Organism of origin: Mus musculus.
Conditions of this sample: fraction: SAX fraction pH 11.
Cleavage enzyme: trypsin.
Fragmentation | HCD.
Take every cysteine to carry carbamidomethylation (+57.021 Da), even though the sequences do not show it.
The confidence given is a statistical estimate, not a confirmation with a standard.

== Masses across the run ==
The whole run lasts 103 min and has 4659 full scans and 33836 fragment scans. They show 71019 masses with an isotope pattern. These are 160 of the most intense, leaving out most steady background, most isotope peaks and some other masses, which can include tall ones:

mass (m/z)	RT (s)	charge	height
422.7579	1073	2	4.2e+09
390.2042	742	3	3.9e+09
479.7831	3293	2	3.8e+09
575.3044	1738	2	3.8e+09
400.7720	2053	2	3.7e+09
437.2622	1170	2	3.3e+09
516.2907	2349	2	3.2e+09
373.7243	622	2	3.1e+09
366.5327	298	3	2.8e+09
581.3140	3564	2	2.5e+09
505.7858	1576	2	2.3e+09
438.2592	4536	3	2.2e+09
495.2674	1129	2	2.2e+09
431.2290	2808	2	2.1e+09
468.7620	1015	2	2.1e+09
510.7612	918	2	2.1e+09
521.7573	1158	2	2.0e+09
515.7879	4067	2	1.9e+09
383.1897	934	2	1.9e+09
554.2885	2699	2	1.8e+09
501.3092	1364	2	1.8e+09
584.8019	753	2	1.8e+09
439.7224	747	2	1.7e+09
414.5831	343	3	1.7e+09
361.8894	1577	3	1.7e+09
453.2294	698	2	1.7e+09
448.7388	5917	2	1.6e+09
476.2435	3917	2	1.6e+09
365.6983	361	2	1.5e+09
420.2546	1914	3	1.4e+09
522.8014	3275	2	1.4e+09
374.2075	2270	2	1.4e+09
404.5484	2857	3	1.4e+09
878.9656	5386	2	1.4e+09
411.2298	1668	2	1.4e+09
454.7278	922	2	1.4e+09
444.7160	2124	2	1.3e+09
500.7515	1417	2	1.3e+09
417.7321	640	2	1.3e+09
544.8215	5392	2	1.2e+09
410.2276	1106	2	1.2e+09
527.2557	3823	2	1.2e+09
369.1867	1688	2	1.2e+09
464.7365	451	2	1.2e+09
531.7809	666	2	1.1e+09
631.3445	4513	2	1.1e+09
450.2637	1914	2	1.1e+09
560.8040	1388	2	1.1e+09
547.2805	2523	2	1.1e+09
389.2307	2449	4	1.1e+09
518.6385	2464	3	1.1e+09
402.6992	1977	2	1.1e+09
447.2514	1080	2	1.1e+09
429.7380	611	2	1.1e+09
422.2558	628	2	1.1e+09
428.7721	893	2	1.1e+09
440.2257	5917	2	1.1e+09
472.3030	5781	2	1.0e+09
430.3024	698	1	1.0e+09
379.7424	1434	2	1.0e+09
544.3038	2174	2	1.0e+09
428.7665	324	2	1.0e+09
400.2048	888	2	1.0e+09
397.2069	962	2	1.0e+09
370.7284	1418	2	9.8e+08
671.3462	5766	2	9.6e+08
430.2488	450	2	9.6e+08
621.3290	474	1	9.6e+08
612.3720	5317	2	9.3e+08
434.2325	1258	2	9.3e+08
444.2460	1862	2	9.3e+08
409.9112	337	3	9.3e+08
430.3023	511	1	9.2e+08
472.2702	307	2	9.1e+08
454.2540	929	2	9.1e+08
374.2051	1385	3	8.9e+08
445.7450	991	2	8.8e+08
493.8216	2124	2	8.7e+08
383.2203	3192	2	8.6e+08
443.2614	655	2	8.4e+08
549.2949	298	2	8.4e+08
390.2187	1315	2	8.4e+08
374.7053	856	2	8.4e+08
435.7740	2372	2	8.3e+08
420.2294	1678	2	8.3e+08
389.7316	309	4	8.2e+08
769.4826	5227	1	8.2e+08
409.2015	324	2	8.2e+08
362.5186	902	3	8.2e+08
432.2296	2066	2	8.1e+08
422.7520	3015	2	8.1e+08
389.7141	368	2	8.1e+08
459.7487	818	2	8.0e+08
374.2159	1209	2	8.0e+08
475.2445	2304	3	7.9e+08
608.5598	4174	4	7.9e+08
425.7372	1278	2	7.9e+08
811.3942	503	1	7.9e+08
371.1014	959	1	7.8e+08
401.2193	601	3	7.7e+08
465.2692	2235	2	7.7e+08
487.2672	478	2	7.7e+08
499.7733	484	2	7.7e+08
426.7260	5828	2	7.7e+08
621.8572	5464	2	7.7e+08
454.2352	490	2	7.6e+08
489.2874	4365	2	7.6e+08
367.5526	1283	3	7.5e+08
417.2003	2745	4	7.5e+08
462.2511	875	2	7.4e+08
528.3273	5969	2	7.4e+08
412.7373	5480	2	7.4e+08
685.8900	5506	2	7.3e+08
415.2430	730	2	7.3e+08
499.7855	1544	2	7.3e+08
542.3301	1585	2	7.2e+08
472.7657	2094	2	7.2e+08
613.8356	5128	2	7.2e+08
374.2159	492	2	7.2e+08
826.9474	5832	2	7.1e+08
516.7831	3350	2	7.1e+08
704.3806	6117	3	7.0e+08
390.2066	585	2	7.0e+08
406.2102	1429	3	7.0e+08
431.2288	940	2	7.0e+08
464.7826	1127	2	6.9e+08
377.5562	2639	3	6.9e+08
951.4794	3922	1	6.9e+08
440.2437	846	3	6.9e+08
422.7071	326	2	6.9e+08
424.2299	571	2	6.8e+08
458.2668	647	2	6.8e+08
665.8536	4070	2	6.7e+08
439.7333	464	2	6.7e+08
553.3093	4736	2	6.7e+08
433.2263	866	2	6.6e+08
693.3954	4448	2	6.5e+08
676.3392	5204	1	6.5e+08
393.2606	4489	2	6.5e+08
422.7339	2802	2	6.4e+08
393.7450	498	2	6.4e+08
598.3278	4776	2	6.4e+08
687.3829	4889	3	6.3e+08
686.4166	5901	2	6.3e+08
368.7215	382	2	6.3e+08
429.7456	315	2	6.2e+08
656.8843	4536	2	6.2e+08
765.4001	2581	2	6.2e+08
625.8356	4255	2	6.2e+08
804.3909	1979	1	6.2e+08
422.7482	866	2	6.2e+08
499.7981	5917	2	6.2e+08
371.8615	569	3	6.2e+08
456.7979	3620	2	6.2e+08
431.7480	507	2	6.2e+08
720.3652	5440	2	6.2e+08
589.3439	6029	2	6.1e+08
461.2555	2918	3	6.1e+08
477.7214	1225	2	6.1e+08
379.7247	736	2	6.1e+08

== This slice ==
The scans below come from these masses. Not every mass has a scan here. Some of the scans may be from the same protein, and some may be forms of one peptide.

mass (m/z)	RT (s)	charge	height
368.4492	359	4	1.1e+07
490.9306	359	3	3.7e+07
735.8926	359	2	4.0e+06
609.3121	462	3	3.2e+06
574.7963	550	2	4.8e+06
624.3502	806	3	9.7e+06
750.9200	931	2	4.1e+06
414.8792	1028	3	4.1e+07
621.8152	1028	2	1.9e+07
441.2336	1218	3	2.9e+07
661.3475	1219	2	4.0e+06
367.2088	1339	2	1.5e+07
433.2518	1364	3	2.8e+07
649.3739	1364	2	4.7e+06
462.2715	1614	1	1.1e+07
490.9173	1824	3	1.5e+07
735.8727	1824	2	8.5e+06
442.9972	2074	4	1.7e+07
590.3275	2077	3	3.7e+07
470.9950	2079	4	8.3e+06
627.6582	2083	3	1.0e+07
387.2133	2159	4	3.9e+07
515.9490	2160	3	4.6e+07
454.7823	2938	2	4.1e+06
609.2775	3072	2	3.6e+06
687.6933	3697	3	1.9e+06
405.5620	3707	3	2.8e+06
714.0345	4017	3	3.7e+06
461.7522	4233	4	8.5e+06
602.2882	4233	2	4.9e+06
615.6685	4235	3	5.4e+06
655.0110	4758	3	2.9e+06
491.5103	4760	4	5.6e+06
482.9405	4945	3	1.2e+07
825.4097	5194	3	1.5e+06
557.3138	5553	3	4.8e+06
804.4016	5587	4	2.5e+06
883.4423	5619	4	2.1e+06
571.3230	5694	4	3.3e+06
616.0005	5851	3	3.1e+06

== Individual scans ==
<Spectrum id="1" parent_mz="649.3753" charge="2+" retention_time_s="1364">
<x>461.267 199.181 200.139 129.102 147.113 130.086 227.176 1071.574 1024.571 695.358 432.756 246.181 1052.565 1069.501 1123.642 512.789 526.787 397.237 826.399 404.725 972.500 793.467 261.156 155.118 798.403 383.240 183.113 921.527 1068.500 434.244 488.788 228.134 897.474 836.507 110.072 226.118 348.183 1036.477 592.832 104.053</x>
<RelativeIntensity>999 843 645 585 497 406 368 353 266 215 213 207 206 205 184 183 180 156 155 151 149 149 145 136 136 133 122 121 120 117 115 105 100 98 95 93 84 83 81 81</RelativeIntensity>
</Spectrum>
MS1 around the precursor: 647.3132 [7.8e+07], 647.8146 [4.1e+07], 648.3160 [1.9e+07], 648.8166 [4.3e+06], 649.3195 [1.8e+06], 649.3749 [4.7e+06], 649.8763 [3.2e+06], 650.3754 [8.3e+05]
Peak annotations: Imm-M = 104.053, Imm-H = 110.072, y1-H2O = 129.102, y1-NH3 = 130.086, y1 = 147.113, a2 = 199.181, b2 = 227.176, y2 = 246.181, b7++ = 397.237, b8++ = 432.756, y4 = 434.244, b9++ = 461.267, b10++ = 526.787, y11++ = 592.832, b7 = 793.467, b9 = 921.527, y9 = 972.500, a10 = 1024.571, b10 = 1052.565, y10 = 1071.574
Shortlist:
  IIVSRSHAGMVK (99%)

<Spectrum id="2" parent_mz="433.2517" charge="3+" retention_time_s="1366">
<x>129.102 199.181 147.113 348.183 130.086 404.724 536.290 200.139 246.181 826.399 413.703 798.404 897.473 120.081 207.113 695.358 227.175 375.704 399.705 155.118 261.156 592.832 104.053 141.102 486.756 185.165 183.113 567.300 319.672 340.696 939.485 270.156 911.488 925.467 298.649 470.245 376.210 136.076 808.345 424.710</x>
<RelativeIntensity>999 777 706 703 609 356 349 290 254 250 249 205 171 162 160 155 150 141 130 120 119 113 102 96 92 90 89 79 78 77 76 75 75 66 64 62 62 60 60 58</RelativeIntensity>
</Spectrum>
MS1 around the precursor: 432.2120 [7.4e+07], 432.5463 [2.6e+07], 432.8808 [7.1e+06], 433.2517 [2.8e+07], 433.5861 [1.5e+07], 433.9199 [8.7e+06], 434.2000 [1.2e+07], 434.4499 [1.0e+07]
The same neutral mass as scan 1, at another charge and at about the same time. Shared peaks include that scan's b2, y1, y2 and y11++.
Peak annotations: Imm-M = 104.053, y1-H2O = 129.102, y1-NH3 = 130.086, y1 = 147.113, a2 = 199.181, b2 = 227.175, y2 = 246.181, y9++ = 486.756, y10++ = 536.290, y11++ = 592.832
Shortlist:
  IIVSRSHAGMVK (90%)

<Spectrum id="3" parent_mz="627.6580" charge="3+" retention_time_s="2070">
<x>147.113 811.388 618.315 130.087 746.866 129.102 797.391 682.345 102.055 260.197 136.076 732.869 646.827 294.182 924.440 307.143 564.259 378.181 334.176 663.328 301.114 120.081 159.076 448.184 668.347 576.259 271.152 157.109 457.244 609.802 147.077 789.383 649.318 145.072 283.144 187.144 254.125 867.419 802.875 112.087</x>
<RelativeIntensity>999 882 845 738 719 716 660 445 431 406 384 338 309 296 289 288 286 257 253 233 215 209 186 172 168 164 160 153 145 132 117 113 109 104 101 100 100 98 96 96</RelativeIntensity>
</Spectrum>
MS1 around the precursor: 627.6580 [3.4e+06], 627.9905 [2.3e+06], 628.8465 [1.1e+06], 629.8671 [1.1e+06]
Peak annotations: Imm-E = 102.055, Imm-R-NH3 = 112.087, y1-H2O = 129.102, y1-NH3 = 130.087, y1 = 147.113, b2-NH3 = 254.125, y2 = 260.197, b2 = 271.152, b12-NH3++ = 609.802, b12++ = 618.315, b13++ = 646.827, b14++ = 682.345, b15++ = 746.866, y16-NH3++ = 797.391, b16-NH3++ = 802.875, b16++ = 811.388
Shortlist:
  RNPANRLGSGPDGAEEIK (90%)

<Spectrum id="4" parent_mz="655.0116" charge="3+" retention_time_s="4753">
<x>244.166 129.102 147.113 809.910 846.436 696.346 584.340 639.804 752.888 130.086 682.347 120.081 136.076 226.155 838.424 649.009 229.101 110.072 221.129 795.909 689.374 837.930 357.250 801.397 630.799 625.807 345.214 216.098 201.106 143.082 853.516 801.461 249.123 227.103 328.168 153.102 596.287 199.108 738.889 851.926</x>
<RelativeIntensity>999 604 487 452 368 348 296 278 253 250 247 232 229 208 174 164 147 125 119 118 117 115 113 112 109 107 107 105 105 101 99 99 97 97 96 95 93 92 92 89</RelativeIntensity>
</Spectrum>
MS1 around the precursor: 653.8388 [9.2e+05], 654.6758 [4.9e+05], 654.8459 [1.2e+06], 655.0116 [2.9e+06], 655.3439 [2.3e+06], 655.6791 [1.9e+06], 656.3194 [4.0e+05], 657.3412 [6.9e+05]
Peak annotations: Imm-F = 120.081, y1-H2O = 129.102, y1-NH3 = 130.086, y1 = 147.113, TP internal = 199.108, QS internal = 216.098, y4-H2O++ = 221.129, y2-H2O = 226.155, y2 = 244.166, y3 = 345.214, b10++ = 596.287, b11-H2O++ = 630.799, b11++ = 639.804, parent-H2O+++ = 649.009, b12++ = 696.346, b13++ = 752.888, b14-NH3++ = 801.397, b14++ = 809.910, b15-NH3++ = 851.926
Shortlist:
  QADRRQSMAFSILNTPK (90%)

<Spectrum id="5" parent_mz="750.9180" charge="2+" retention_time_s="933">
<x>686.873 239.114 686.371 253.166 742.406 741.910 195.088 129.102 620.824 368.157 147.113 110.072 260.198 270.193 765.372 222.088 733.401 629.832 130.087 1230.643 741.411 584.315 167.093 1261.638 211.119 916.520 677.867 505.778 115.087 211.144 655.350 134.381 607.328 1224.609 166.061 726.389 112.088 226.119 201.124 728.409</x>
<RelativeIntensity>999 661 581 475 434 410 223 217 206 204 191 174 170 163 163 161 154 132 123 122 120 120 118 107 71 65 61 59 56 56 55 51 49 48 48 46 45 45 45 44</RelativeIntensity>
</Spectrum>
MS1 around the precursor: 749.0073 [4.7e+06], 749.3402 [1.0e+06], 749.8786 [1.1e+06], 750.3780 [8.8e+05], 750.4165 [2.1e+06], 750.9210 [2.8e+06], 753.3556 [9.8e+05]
Peak annotations: Imm-R-NH3 = 112.088, y1-H2O = 129.102, y1-NH3 = 130.087, y1 = 147.113, b2-NH3 = 253.166, y2 = 260.198, b2 = 270.193, b9++ = 505.778, b5 = 584.315, b11++ = 620.824, b6 = 655.350, b7 = 726.389, parent-H2O++ = 741.411, parent-NH3++ = 741.910, parent-NH3++ 13C = 742.406, y8 = 916.520, y11 = 1230.643
Shortlist:
  LRGQEAAQRTELK selected as M+1 (99%)

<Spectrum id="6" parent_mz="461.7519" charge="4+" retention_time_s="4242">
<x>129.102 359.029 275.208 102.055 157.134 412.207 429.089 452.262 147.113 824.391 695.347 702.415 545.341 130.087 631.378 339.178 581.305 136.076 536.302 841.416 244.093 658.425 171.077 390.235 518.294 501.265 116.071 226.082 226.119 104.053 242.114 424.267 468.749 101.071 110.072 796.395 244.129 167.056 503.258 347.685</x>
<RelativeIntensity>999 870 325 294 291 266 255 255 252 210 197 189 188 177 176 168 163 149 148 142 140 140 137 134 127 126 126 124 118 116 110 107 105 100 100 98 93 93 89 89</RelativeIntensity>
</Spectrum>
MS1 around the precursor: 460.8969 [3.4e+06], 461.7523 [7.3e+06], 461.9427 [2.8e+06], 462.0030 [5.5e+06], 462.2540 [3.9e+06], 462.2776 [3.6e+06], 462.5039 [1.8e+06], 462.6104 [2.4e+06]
Peak annotations: a1 = 101.071, Imm-E = 102.055, y1-H2O = 129.102, y1-NH3 = 130.087, y1 = 147.113, EN-H2O internal = 226.082, EN internal = 244.093, DK internal = 244.129, y2 = 275.208, b3-NH3 = 339.178, b6-H2O++ = 347.685, y3 = 390.235, b7-H2O++ = 412.207, b4-NH3 = 452.262, b8-H2O++ = 468.749, y4-NH3 = 501.265, y4 = 518.294, b5-NH3 = 581.305, y5 = 631.378, b6-NH3 = 695.347, y6 = 702.415, b7-NH3 = 824.391, b7 = 841.416
Shortlist:
  QARLENELSTALQDKK (90%)

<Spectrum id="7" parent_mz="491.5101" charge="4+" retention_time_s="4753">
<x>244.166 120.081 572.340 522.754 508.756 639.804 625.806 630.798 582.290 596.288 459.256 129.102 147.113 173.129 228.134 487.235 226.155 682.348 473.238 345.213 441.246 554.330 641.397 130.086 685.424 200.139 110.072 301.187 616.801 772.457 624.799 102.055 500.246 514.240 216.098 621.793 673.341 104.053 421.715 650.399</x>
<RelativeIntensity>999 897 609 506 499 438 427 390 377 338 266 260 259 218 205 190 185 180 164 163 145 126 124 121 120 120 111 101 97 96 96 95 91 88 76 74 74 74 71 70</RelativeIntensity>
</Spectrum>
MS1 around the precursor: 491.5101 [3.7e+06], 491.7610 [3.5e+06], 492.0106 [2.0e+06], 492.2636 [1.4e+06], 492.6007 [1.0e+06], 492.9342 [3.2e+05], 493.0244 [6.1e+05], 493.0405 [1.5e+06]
The same neutral mass as scan 4, in a different charge state and at about the same time. Recurring here: that scan's b10++, b11++, y1, y2 and y3.
Peak annotations: Imm-M = 104.053, Imm-F = 120.081, y1-H2O = 129.102, y1-NH3 = 130.086, y1 = 147.113, LN-CO internal = 200.139, QS internal = 216.098, y2-H2O = 226.155, LN internal = 228.134, y2 = 244.166, y3 = 345.213, b7++ = 421.715, y4-H2O = 441.246, y4 = 459.256, b8++ = 487.235, b9-NH3++ = 514.240, b9++ = 522.754, y5-H2O = 554.330, y5 = 572.340, b10++ = 596.288, b11-H2O++ = 630.798, b11++ = 639.804, y6 = 685.424, y7 = 772.457
Shortlist:
  QADRRQSMAFSILNTPK (99%)

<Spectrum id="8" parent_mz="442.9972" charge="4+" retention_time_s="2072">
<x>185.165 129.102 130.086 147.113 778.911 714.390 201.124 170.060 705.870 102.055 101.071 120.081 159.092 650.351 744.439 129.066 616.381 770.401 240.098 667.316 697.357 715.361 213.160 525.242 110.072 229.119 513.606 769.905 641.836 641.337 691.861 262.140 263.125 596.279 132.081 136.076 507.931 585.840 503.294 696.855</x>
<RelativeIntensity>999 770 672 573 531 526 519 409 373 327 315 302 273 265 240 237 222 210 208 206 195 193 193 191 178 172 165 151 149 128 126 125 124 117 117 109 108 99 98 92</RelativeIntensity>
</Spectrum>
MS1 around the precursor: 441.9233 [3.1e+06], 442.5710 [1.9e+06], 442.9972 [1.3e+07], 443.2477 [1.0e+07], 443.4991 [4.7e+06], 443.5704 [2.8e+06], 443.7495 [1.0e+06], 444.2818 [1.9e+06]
Peak annotations: Imm-Q = 101.071, Imm-E = 102.055, y1-H2O = 129.102, y1-NH3 = 130.086, y1 = 147.113, a2 = 185.165, VE-CO internal = 201.124, b2 = 213.160, VE internal = 229.119, y4 = 503.294, y10++ = 585.840, y5 = 616.381, y12++ = 714.390, y6 = 744.439, y13-H2O++ = 769.905, y13-NH3++ = 770.401, y13++ = 778.911
Shortlist:
  IVEQERAAQQLRAEK (99%)

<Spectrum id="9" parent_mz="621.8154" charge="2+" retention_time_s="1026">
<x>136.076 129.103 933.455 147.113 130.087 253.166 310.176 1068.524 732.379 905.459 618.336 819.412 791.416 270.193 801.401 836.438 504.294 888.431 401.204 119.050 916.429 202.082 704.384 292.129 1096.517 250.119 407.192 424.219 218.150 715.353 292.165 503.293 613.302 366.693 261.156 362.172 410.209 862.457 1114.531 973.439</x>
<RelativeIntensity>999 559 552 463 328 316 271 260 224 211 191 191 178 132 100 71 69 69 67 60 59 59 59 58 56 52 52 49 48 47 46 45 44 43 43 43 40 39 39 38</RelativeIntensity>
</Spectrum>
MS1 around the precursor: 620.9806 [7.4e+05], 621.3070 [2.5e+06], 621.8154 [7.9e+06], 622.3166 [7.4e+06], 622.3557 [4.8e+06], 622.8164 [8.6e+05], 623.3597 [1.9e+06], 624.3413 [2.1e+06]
Peak annotations: y1-H2O = 129.103, y1-NH3 = 130.087, Imm-Y = 136.076, y1 = 147.113, NS internal = 202.082, b2-NH3 = 253.166, b2 = 270.193, y2-H2O = 292.165, y2 = 310.176, b6++ = 366.693, b7-H2O++ = 401.204, y3-NH3 = 407.192, b7++ = 410.209, y3 = 424.219, b4 = 504.294, parent-NH3++ = 613.302, b5 = 618.336, a6 = 704.384, b6-NH3 = 715.353, b6 = 732.379, a7 = 791.416, b7-H2O = 801.401, b7 = 819.412, a8 = 905.459, b8-NH3 = 916.429, b8 = 933.455, y8 = 973.439, a9 = 1068.524, b9 = 1096.517
Shortlist:
  LRYANNSNYK (99%)

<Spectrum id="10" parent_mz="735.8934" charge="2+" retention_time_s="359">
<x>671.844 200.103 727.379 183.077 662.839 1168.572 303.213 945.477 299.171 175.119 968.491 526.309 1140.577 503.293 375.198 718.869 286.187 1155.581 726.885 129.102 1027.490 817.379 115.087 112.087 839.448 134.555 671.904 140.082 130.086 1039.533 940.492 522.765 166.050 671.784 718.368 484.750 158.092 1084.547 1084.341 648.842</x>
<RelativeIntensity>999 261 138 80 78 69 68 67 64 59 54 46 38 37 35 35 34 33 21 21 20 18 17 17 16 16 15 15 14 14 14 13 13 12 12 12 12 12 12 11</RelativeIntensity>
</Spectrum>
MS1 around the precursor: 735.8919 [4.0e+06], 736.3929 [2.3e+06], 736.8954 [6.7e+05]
Peak annotations: Imm-R-NH3 = 112.087, y1-H2O = 129.102, y1-NH3 = 130.086, b2-NH3 = 183.077, b2 = 200.103, y2-NH3 = 286.187, b3 = 299.171, y2 = 303.213, b9++ = 484.750, y4 = 503.293, b5 = 526.309, b12++ = 662.839, parent-H2O++ = 726.885, parent-NH3++ = 727.379, b8 = 839.448, a9 = 940.492, y8 = 945.477, b9 = 968.491, b10 = 1039.533, y9-NH3 = 1084.547, a11 = 1140.577, y10-NH3 = 1155.581, b11 = 1168.572
Shortlist:
  AQVARGQQEAERK (99%)

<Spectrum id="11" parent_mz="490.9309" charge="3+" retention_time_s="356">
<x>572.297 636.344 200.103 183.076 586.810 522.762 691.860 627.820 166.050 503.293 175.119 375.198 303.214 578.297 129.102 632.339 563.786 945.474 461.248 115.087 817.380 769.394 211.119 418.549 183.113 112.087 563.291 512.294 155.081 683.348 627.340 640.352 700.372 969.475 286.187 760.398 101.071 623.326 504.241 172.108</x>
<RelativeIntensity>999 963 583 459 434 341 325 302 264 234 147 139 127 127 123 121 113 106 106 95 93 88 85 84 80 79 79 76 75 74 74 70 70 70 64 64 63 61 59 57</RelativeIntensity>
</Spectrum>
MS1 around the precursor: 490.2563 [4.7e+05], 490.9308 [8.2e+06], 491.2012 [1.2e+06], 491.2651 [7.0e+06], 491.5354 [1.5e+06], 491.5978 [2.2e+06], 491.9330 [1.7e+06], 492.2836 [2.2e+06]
The same neutral mass as scan 10, at another charge and at about the same time. Shared peaks include that scan's b2, y2, y4 and y8.
Peak annotations: Imm-Q = 101.071, Imm-R-NH3 = 112.087, y1-H2O = 129.102, a2 = 172.108, b2-NH3 = 183.076, b2 = 200.103, y2-NH3 = 286.187, y2 = 303.214, y4 = 503.293, y10-NH3++ = 578.297, y10++ = 586.810, y11-H2O++ = 627.340, y5 = 632.339, y11++ = 636.344, y12-NH3++ = 691.860, y12++ = 700.372, y6 = 760.398, y8 = 945.474
Shortlist:
  AQVARGQQEAERK (99%)

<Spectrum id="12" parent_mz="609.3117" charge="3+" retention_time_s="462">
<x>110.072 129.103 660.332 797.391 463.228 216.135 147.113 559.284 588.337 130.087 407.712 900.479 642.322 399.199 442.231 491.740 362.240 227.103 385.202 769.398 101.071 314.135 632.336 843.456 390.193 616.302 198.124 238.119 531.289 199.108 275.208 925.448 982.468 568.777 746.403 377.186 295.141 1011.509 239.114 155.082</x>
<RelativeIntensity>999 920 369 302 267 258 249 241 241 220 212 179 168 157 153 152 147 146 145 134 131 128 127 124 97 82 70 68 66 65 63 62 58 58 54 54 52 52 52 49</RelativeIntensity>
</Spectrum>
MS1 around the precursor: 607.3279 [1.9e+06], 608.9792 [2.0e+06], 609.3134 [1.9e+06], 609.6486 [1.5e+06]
Peak annotations: Imm-Q = 101.071, Imm-H = 110.072, y1-H2O = 129.103, y1-NH3 = 130.087, y1 = 147.113, GP internal = 155.082, SK-H2O internal = 198.124, TP internal = 199.108, SK internal = 216.135, PE internal = 227.103, TH internal = 239.114, y2 = 275.208, PES internal = 314.135, y3 = 362.240, b7-H2O++ = 390.193, b7++ = 399.199, y9-NH3++ = 442.231, b8++ = 463.228, b9++ = 491.740, a5 = 531.289, b5 = 559.284, b11++ = 568.777, y5 = 588.337, a6 = 632.336, b6-H2O = 642.322, b6 = 660.332, y7 = 746.403, a7 = 769.398, b7 = 797.391, y8 = 843.456, y9 = 900.479, b8 = 925.448, b9 = 982.468, y10-NH3 = 1011.509
Shortlist:
  RVSSETHQGPGTPESKK selected as M+1 (99%)

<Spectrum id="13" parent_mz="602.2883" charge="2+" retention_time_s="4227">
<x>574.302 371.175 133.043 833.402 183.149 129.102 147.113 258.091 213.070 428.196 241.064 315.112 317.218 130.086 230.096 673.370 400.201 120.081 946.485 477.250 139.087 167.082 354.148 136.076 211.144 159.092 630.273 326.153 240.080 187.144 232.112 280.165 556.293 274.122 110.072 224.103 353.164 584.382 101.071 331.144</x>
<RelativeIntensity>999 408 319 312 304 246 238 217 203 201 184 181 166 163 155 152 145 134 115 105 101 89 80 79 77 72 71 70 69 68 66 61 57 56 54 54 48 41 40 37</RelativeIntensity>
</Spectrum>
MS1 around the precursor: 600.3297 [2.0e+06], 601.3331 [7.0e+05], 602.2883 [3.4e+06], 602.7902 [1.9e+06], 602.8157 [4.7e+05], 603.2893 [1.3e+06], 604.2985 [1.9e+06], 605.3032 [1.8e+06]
Peak annotations: y1-H2O = 129.102, y1-NH3 = 130.086, a1 = 133.043, y1 = 147.113, PI-CO internal = 183.149, PI internal = 211.144, a2 = 230.096, b2-H2O = 240.080, b2 = 258.091, IC internal = 274.122, PCG internal = 315.112, y3 = 317.218, CGL internal = 331.144, b3-H2O = 353.164, b3 = 371.175, PCGL internal = 428.196, y4 = 477.250, y5 = 574.302, b5 = 630.273, y6 = 673.370, y7 = 833.402, y8 = 946.485
Shortlist:
  CPICVPCGLK (99%)

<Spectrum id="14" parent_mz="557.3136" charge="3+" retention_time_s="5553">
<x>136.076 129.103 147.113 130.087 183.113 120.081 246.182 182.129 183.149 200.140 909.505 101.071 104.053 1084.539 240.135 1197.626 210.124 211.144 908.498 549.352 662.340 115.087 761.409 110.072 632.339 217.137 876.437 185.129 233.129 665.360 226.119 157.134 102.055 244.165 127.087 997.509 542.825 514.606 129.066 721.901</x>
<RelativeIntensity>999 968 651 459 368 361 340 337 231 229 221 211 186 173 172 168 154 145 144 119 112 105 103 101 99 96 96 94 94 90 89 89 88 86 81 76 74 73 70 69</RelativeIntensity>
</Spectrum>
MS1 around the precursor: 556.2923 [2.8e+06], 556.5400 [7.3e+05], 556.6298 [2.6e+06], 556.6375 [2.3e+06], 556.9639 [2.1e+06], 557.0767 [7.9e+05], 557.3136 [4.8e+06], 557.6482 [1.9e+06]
Peak annotations: a1 = 101.071, y1-H2O = 129.103, y1-NH3 = 130.087, y1 = 147.113, a2 = 200.140, b2-H2O = 210.124, y2 = 246.182, y13++ = 665.360, y14++ = 721.901
Shortlist:
  QVLSALRAIAGNDDVK (90%)

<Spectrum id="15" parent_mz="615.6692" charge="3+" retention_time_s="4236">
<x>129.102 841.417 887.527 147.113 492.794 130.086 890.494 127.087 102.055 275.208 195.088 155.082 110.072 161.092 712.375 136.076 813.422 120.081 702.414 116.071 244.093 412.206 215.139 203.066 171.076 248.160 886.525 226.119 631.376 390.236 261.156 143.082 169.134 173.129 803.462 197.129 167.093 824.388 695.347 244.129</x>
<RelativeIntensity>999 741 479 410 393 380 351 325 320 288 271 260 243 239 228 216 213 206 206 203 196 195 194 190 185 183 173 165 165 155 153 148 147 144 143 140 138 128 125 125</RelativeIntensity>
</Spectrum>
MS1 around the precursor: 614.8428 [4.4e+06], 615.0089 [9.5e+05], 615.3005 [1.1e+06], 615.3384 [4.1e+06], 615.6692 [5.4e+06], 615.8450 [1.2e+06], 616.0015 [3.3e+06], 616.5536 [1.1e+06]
Peak annotations: Imm-E = 102.055, y1-H2O = 129.102, y1-NH3 = 130.086, y1 = 147.113, y2 = 275.208, y3 = 390.236, b7-H2O++ = 412.206, y5 = 631.376, b6-NH3 = 695.347, y6 = 702.414, b6 = 712.375, y7 = 803.462, a7 = 813.422, b7-NH3 = 824.388, b7 = 841.417, y8 = 890.494
Shortlist:
  QARLENELSTALQDKK selected as M+1 (99%)

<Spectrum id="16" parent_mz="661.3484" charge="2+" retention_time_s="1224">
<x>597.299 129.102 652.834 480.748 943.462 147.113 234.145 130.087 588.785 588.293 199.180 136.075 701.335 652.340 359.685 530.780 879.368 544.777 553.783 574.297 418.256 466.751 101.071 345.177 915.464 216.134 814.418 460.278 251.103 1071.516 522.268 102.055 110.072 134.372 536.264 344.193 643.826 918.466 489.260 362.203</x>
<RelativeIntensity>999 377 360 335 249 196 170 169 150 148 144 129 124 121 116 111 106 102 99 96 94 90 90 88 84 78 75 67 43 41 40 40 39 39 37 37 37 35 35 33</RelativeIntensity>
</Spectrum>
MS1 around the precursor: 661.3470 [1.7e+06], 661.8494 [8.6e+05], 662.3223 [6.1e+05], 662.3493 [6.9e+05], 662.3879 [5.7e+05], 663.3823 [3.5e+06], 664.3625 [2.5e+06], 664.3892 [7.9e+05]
Peak annotations: Imm-Q = 101.071, Imm-E = 102.055, y1-H2O = 129.102, y1-NH3 = 130.087, y1 = 147.113, y2-H2O = 216.134, y2 = 234.145, y3-H2O = 344.193, y3-NH3 = 345.177, b5++ = 359.685, y3 = 362.203, b3 = 460.278, b7++ = 480.748, b8-NH3++ = 536.264, b8++ = 544.777, b9++ = 588.293, parent-H2O++ = 652.340, parent-NH3++ = 652.834, b5-NH3 = 701.335, b6-NH3 = 814.418, b7-NH3 = 943.462, b8-NH3 = 1071.516
Shortlist:
  RFREELEQSK (99%)

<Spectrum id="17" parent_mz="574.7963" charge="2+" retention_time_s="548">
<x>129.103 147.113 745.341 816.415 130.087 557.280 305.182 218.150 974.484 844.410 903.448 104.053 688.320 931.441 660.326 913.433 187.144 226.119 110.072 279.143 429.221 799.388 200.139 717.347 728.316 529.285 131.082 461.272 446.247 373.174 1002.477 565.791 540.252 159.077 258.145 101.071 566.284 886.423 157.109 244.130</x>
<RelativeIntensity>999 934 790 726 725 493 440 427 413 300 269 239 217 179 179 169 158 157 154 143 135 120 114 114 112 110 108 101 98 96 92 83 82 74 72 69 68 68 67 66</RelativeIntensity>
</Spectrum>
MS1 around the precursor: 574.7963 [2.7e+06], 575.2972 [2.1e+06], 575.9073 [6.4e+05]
Peak annotations: Imm-Q = 101.071, Imm-M = 104.053, y1-H2O = 129.103, y1-NH3 = 130.087, SA-CO internal = 131.082, y1 = 147.113, SA internal = 159.077, y2-H2O = 200.139, y2 = 218.150, GVS-H2O internal = 226.119, GVS internal = 244.130, VSA internal = 258.145, b5++ = 279.143, y3 = 305.182, b7++ = 373.174, b4 = 429.221, y5 = 461.272, a5 = 529.285, b5-NH3 = 540.252, b5 = 557.280, parent-H2O++ = 565.791, parent-NH3++ = 566.284, a6 = 660.326, b6 = 688.320, a7 = 717.347, b7-NH3 = 728.316, b7 = 745.341, a8 = 816.415, b8 = 844.410, a9 = 903.448, b9-H2O = 913.433, b9 = 931.441, a10 = 974.484, b10 = 1002.477
Shortlist:
  RSANQMGVSAK (99%)

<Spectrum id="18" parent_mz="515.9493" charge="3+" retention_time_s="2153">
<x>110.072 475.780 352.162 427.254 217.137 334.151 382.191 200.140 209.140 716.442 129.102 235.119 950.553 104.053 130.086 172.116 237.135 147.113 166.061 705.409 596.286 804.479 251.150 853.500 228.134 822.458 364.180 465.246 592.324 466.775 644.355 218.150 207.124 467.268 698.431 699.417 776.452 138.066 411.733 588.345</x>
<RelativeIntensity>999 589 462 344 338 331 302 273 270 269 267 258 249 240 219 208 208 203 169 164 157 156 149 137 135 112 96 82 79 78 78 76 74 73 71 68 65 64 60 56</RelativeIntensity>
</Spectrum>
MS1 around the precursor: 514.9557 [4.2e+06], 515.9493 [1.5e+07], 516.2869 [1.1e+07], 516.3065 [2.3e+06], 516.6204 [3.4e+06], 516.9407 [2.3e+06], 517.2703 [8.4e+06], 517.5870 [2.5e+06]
Peak annotations: Imm-M = 104.053, Imm-H = 110.072, y1-H2O = 129.102, y1-NH3 = 130.086, y1 = 147.113, y2-H2O = 200.140, PH-CO internal = 207.124, HV-CO internal = 209.140, a2 = 217.137, y2 = 218.150, PH internal = 235.119, HV internal = 237.135, LH internal = 251.150, HVD internal = 352.162, b3-H2O = 364.180, b3 = 382.191, y7++ = 427.254, LHVD internal = 465.246, y8-H2O++ = 466.775, y8-NH3++ = 467.268, y8++ = 475.780, b5 = 596.286, y6-H2O = 698.431, y6-NH3 = 699.417, y6 = 716.442, y7 = 853.500, y8 = 950.553
Shortlist:
  MLHVDPHQRLTAK (99%)

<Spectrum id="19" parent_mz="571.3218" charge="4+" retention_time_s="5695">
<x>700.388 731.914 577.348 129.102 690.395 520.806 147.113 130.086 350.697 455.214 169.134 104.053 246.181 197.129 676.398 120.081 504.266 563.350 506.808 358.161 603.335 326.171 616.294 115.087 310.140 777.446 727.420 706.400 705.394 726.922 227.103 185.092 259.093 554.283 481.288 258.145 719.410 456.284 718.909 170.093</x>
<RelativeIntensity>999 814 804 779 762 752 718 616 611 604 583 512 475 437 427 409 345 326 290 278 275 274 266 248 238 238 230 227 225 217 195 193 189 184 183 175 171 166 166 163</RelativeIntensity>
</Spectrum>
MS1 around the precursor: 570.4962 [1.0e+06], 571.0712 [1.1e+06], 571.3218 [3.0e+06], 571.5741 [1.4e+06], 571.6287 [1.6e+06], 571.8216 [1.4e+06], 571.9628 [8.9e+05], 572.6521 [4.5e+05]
Peak annotations: y1-H2O = 129.102, y1-NH3 = 130.086, y1 = 147.113, PV-CO internal = 169.134, PV internal = 197.129, PE internal = 227.103, y2 = 246.181, EE internal = 259.093, PVE internal = 326.171, y6++ = 350.697, VEE internal = 358.161, PVEE internal = 455.214, b7++ = 456.284, y4 = 504.266, b8++ = 520.806, PVEEV internal = 554.283, b9++ = 577.348, y5 = 603.335, b11++ = 690.395, y6 = 700.388, b12-H2O++ = 731.914
Shortlist:
  RCIVILREIPETTPVEEVK selected as M+1 (99%)

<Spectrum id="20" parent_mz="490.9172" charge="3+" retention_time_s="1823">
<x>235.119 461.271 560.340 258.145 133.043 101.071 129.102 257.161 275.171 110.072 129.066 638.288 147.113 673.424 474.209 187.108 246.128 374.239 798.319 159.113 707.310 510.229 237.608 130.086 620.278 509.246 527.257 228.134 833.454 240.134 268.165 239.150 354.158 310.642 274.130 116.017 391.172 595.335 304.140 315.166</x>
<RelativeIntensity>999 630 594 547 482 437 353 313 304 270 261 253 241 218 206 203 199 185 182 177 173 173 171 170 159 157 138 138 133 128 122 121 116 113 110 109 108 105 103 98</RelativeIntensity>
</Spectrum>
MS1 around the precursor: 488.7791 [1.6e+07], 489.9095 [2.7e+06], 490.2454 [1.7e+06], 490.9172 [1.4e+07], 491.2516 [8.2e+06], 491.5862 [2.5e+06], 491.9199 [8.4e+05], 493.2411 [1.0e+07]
Peak annotations: Imm-Q = 101.071, Imm-H = 110.072, y1-H2O = 129.102, y1-NH3 = 130.086, Imm-C(cam) = 133.043, y1 = 147.113, VS-CO internal = 159.113, VS internal = 187.108, VQ internal = 228.134, b2 = 235.119, y2-H2O = 257.161, y2-NH3 = 258.145, y2 = 275.171, b3-H2O = 304.140, b6-H2O++ = 310.642, SVQ internal = 315.166, y3 = 374.239, b4-H2O = 391.172, y4 = 461.271, b5 = 510.229, y5 = 560.340, b6-H2O = 620.278, b6 = 638.288, y6 = 673.424, b7 = 798.319, y7 = 833.454
Shortlist:
  HPSSTQCLVSVQK (99%)

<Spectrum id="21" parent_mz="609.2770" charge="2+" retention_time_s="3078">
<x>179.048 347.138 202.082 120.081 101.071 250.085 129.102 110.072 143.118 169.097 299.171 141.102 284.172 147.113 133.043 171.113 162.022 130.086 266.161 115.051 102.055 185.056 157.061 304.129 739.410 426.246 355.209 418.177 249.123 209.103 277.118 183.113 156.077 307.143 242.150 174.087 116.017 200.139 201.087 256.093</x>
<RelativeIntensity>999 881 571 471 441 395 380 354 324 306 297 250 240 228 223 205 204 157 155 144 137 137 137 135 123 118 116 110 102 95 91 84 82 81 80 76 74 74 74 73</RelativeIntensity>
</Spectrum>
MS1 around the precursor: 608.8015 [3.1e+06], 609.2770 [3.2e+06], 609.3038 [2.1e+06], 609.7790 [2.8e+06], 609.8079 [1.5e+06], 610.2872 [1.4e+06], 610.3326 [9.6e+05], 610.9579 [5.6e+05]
Peak annotations: Imm-Q = 101.071, Imm-E = 102.055, Imm-C(cam) = 133.043, a2 = 143.118, b2 = 171.113, y1 = 179.048, y2 = 250.085, b3 = 299.171, y3 = 347.138, y4 = 418.177
Shortlist:
  GLQVEGSEAPAC (90%)

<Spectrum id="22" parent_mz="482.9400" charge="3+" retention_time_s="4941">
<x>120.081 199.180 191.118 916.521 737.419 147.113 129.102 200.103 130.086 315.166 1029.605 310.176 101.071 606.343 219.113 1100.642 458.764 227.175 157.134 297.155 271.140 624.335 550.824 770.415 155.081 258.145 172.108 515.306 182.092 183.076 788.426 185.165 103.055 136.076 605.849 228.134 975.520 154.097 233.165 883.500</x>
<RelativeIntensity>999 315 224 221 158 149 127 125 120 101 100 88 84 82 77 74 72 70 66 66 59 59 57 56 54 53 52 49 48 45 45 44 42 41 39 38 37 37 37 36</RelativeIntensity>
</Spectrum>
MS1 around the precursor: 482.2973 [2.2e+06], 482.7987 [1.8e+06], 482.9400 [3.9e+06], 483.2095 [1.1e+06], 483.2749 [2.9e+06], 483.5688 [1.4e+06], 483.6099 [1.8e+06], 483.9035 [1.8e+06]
Peak annotations: Imm-Q = 101.071, Imm-F = 120.081, y1-H2O = 129.102, y1-NH3 = 130.086, y1 = 147.113, AQ-CO internal = 172.108, a2 = 191.118, AQ internal = 200.103, b2 = 219.113, NL internal = 228.134, y2-H2O = 258.145, AQA internal = 271.140, y8++ = 458.764, y9++ = 515.306, y10++ = 550.824, y11-H2O++ = 605.849, y11-NH3++ = 606.343, b8-H2O = 770.415, b8 = 788.426, y8 = 916.521, y9 = 1029.605, y10 = 1100.642
Shortlist:
  FAQALGSLRNLEK (99%)

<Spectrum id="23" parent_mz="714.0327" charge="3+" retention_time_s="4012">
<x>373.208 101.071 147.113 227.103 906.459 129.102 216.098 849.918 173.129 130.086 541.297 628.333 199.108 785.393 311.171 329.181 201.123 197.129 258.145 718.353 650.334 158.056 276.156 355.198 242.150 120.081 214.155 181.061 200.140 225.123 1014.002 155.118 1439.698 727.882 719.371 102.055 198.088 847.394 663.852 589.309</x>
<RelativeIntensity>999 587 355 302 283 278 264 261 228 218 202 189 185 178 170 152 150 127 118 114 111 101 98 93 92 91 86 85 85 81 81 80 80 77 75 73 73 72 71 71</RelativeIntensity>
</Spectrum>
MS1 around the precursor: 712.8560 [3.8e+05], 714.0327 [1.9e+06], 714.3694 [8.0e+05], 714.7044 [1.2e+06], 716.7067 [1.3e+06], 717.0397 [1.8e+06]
Peak annotations: Imm-Q = 101.071, Imm-E = 102.055, y1-H2O = 129.102, y1-NH3 = 130.086, y1 = 147.113, a2 = 173.129, SQ-H2O internal = 198.088, PE-CO internal = 199.108, b2 = 201.123, QL-CO internal = 214.155, SQ internal = 216.098, PE internal = 227.103, QL internal = 242.150, y2-H2O = 258.145, y2 = 276.156, b3-H2O = 311.171, b3 = 329.181, y3-H2O = 355.198, y3 = 373.208, y5 = 541.297, y6 = 628.333, y12++ = 663.852, y13-NH3++ = 719.371, y13++ = 727.882, y14++ = 785.393, y15++ = 849.918, y16++ = 906.459, y18++ = 1014.002
Shortlist:
  LSQLEDQATRLQESPAPEK (99%)

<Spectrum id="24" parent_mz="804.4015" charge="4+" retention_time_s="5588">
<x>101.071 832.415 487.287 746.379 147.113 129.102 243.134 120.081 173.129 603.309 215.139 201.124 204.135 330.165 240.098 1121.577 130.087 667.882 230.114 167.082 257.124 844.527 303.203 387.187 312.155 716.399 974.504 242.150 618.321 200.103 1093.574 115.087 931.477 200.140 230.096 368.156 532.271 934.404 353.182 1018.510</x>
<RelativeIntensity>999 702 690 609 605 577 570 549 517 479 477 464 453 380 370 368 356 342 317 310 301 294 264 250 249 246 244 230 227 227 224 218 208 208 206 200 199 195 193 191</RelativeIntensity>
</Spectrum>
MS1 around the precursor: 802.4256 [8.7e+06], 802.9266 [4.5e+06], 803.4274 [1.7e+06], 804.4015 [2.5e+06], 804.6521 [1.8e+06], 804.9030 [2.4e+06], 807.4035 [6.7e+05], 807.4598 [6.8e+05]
Peak annotations: Imm-Q = 101.071, y1-H2O = 129.102, y1-NH3 = 130.087, y1 = 147.113, a2 = 215.139, b2 = 243.134, AAN internal = 257.124, b3-H2O = 312.155, b3 = 330.165, y3-NH3 = 387.187, y4 = 532.271, y5 = 603.309, y7 = 832.415, y8 = 931.477, y9 = 1018.510, b10-H2O = 1121.577
Shortlist:
  LESLQQQLQAANDARDNAQTSVTQAQQEK selected as M+1 (85%)

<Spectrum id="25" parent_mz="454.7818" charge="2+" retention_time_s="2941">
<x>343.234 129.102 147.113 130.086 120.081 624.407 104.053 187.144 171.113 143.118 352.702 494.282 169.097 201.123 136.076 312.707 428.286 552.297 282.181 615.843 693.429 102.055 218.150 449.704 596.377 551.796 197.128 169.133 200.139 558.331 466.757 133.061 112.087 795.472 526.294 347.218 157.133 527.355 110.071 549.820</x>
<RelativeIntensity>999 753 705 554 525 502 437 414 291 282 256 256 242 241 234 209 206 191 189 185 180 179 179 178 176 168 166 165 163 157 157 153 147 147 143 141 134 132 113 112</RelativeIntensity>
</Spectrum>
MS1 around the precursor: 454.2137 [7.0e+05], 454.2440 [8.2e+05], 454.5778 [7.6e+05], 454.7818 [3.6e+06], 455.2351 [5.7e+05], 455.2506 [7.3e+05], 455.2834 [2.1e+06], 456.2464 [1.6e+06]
Peak annotations: y1-H2O = 129.102, y1-NH3 = 130.086, a2 = 143.118, y1 = 147.113, b2 = 171.113, PAL internal = 282.181, y6++ = 312.707, y3 = 343.234, y5 = 527.355, y6 = 624.407, y8 = 795.472
Shortlist:
  LGNPALPVK (99%)

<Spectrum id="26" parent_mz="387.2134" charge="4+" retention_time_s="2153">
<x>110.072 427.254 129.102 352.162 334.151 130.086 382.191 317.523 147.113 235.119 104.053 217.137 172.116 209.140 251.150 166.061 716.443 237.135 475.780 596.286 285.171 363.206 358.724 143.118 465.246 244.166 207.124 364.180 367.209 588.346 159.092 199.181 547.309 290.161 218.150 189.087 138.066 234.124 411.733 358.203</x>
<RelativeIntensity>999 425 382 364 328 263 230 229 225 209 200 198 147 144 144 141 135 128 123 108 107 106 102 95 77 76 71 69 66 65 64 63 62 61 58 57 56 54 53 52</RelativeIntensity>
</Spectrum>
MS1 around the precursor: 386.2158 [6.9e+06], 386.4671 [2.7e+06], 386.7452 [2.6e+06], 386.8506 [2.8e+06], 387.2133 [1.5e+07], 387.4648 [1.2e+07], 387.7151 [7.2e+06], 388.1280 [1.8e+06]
Same neutral mass as scan 18, at another charge and at about the same time. Recurring here: that scan's b3, b5, y1, y2, y6, y7++ and y8++.
Peak annotations: Imm-M = 104.053, Imm-H = 110.072, y1-H2O = 129.102, y1-NH3 = 130.086, y1 = 147.113, PH-CO internal = 207.124, HV-CO internal = 209.140, a2 = 217.137, y2 = 218.150, PH internal = 235.119, HV internal = 237.135, LH internal = 251.150, y7+++ = 285.171, y8+++ = 317.523, HVD internal = 352.162, y6++ = 358.724, b3-H2O = 364.180, b3 = 382.191, y7++ = 427.254, LHVD internal = 465.246, y8++ = 475.780, b5 = 596.286, y6 = 716.443
Shortlist:
  MLHVDPHQRLTAK (99%)

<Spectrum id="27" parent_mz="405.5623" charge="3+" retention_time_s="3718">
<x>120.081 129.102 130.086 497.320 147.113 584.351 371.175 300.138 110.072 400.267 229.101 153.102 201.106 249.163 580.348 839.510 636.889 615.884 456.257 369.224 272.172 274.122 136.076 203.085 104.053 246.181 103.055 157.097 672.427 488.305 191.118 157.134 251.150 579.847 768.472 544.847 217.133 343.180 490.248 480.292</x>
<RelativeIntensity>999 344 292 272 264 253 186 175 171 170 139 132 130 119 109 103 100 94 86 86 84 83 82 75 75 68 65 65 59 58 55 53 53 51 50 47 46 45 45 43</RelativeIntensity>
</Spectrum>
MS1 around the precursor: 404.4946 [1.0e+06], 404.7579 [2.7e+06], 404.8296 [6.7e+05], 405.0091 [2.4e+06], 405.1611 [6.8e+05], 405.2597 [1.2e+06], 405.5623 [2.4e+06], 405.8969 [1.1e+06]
Peak annotations: Imm-M = 104.053, Imm-F = 120.081, y1-H2O = 129.102, y1-NH3 = 130.086, y1 = 147.113, PM-CO internal = 201.106, MA internal = 203.085, a2 = 217.133, PM internal = 229.101, y4++ = 249.163, MAA internal = 274.122, PMA internal = 300.138, PMAA internal = 371.175, y3 = 400.267, y4-NH3 = 480.292, y4 = 497.320, y5 = 584.351, y7 = 768.472, y8 = 839.510
Shortlist:
  FPMAAISPPRK (99%)

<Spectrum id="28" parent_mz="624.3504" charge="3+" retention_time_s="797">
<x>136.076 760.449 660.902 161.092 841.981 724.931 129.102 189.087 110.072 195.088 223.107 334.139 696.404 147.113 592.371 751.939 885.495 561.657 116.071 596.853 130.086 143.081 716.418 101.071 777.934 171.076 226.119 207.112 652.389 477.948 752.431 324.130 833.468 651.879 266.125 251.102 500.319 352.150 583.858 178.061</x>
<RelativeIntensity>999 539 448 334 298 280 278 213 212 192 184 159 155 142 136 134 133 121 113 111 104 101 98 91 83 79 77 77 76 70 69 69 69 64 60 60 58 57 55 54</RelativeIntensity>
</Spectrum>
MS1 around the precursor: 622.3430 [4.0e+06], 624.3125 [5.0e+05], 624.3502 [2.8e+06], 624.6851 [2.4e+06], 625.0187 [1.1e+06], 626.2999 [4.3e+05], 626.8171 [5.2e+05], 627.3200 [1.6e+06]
Peak annotations: none made
Shortlist: unassigned

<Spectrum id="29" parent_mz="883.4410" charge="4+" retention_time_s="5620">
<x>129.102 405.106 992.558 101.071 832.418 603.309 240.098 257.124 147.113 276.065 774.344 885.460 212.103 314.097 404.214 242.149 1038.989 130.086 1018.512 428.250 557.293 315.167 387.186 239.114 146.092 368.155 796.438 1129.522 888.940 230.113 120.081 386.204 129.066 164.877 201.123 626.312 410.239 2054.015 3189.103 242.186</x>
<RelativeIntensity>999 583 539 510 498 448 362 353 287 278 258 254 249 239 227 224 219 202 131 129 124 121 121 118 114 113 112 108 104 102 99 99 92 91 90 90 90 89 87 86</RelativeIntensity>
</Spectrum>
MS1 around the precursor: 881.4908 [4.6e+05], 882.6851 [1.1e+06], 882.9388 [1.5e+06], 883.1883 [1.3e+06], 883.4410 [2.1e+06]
Peak annotations: Imm-Q = 101.071, y1-H2O = 129.102, y1-NH3 = 130.086, y1 = 147.113, AAN internal = 257.124, b3 = 315.167, y3-H2O = 386.204, y3-NH3 = 387.186, y3 = 404.214, b4-H2O = 410.239, b4 = 428.250, b5 = 557.293, y5 = 603.309, b6-H2O = 626.312, y7 = 832.418, b8 = 885.460, y9 = 1018.512
Shortlist:
  DAKLESLQQQLQAANDARDNAQTSVTQAQQEK selected as M+3 (85%)

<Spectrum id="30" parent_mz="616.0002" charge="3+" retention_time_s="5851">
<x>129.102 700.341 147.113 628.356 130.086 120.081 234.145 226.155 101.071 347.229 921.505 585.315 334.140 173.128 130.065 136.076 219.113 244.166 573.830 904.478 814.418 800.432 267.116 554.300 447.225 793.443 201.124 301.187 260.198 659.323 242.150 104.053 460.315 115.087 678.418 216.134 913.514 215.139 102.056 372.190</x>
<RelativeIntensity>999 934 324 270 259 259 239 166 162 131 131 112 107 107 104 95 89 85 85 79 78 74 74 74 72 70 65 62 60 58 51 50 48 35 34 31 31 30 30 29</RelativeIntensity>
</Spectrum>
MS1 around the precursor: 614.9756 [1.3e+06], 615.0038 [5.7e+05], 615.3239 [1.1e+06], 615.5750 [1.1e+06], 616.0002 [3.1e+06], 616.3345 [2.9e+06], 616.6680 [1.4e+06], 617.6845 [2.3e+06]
Peak annotations: Imm-Q = 101.071, Imm-F = 120.081, y1-H2O = 129.102, y1-NH3 = 130.086, y1 = 147.113, LS-CO internal = 173.128, LS internal = 201.124, y2-H2O = 216.134, AF internal = 219.113, PK internal = 226.155, y2 = 234.145, DAF internal = 334.140, y3 = 347.229, b3 = 372.190, DAFL internal = 447.225, y4 = 460.315, y10++ = 573.830, b5 = 585.315, y6 = 678.418, b6 = 700.341, y7 = 793.443, y8-NH3 = 904.478, y8 = 921.505
Shortlist:
  (pyro)-QFLGRDPKQDAFLLSK (99%)

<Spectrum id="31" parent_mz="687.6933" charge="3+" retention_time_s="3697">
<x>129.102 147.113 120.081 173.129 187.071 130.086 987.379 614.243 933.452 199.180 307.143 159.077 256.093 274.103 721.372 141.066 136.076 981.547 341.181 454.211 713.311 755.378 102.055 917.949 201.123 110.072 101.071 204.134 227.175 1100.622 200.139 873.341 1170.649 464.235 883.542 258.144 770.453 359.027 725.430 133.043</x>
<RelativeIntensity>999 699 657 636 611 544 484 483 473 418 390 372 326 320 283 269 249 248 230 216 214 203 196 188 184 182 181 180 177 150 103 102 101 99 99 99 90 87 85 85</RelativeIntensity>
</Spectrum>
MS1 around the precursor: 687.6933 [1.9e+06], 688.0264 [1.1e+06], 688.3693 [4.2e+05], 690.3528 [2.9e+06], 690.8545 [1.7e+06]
Peak annotations: Imm-Q = 101.071, Imm-E = 102.055, Imm-F = 120.081, y1-H2O = 129.102, y1-NH3 = 130.086, y1 = 147.113, a2 = 199.180, b2 = 227.175, y2-H2O = 258.144, PDK internal = 341.181, y4 = 464.235, y6 = 721.372, b6 = 725.430, y15++ = 917.949, y8 = 933.452, b8 = 981.547
Shortlist:
  ILNLRDQQFPDKETSEK (90%)

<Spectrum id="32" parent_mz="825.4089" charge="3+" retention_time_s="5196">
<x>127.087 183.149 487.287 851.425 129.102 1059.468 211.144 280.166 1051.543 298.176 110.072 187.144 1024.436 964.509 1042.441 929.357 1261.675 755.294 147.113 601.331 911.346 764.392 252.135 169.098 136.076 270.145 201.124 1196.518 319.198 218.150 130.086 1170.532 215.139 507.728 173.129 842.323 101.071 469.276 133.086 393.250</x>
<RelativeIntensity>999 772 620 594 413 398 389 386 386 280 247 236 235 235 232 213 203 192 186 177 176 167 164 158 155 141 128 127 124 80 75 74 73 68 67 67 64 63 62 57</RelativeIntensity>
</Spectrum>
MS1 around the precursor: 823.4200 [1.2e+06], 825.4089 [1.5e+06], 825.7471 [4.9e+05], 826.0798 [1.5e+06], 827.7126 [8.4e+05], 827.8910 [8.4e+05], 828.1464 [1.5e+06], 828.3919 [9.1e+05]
Peak annotations: none made
Shortlist: unassigned

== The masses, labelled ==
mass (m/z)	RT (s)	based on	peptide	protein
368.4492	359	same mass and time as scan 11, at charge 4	AQVARGQQEAERK	Numa1
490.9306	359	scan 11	AQVARGQQEAERK	Numa1
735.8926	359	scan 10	AQVARGQQEAERK	Numa1
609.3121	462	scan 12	RVSSETHQGPGTPESKK selected as M+1	Numa1
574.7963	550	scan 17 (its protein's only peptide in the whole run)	RSANQMGVSAK	Med27 (rests on one peptide)
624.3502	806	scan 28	unknown	-
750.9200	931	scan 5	LRGQEAAQRTELK selected as M+1	Numa1
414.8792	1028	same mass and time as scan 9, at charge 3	LRYANNSNYK	Magohb (or a close relative)
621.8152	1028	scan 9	LRYANNSNYK	Magohb (or a close relative)
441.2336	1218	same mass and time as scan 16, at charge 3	RFREELEQSK	Numa1
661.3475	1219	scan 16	RFREELEQSK	Numa1
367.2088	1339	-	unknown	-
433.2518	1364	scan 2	IIVSRSHAGMVK	Bpnt2
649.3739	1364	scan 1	IIVSRSHAGMVK	Bpnt2
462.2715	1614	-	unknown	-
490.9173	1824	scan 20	HPSSTQCLVSVQK	Numa1
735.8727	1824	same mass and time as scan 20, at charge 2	HPSSTQCLVSVQK	Numa1
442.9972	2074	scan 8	IVEQERAAQQLRAEK	Numa1
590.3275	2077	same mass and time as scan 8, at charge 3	IVEQERAAQQLRAEK	Numa1
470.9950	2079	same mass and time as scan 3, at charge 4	RNPANRLGSGPDGAEEIK	Rps6ka1
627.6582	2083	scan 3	RNPANRLGSGPDGAEEIK	Rps6ka1
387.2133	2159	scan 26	MLHVDPHQRLTAK	Rps6ka1
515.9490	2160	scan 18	MLHVDPHQRLTAK	Rps6ka1
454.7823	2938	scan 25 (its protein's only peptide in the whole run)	LGNPALPVK	Cdcp1 (rests on one peptide)
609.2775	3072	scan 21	GLQVEGSEAPAC	Thop1
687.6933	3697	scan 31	ILNLRDQQFPDKETSEK	Naip2
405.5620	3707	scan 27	FPMAAISPPRK	Mgat2
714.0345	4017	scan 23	LSQLEDQATRLQESPAPEK	Numa1
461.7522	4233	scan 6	QARLENELSTALQDKK	Numa1
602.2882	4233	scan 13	CPICVPCGLK	Xpo5
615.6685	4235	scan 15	QARLENELSTALQDKK selected as M+1	Numa1
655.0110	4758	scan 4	QADRRQSMAFSILNTPK	Numa1
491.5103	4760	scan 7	QADRRQSMAFSILNTPK	Numa1
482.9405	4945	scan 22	FAQALGSLRNLEK	Naip2
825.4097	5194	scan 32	unknown	-
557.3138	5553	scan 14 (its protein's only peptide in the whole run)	QVLSALRAIAGNDDVK	Armc6 (rests on one peptide)
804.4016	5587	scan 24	LESLQQQLQAANDARDNAQTSVTQAQQEK selected as M+1	Numa1
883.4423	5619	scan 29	DAKLESLQQQLQAANDARDNAQTSVTQAQQEK selected as M+3	Numa1
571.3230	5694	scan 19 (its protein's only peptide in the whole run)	RCIVILREIPETTPVEEVK selected as M+1	Larp4 (rests on one peptide)
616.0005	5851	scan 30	(pyro)-QFLGRDPKQDAFLLSK	Thop1

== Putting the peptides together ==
- Scans 3, 18 and 26: 2 peptides of Ribosomal protein S6 kinase alpha-1 (Rps6ka1, P18653). These scans cover residues 288-305 and 644-656 of its 724 residues.
- Scans 4, 5, 6, 7, 8, 10, 11, 12, 15, 16, 20, 23, 24 and 29: 11 peptides of Nuclear mitotic apparatus protein 1 (Numa1, E9Q7G0). These scans cover residues 74-86, 357-372, 385-403, 608-639, 1056-1068, 1207-1219, 1376-1385, 1412-1426, 1971-1987 and 2023-2039 of its 2094 residues.
- Scans 21 and 30: 2 peptides of Thimet oligopeptidase (Thop1, Q8C1A5). These scans cover residues 660-687 of its 687 residues.
- Scans 22 and 31: 2 peptides of Baculoviral IAP repeat-containing protein 1b (Naip2, Q9QUK4). These scans cover residues 1254-1283 of its 1447 residues.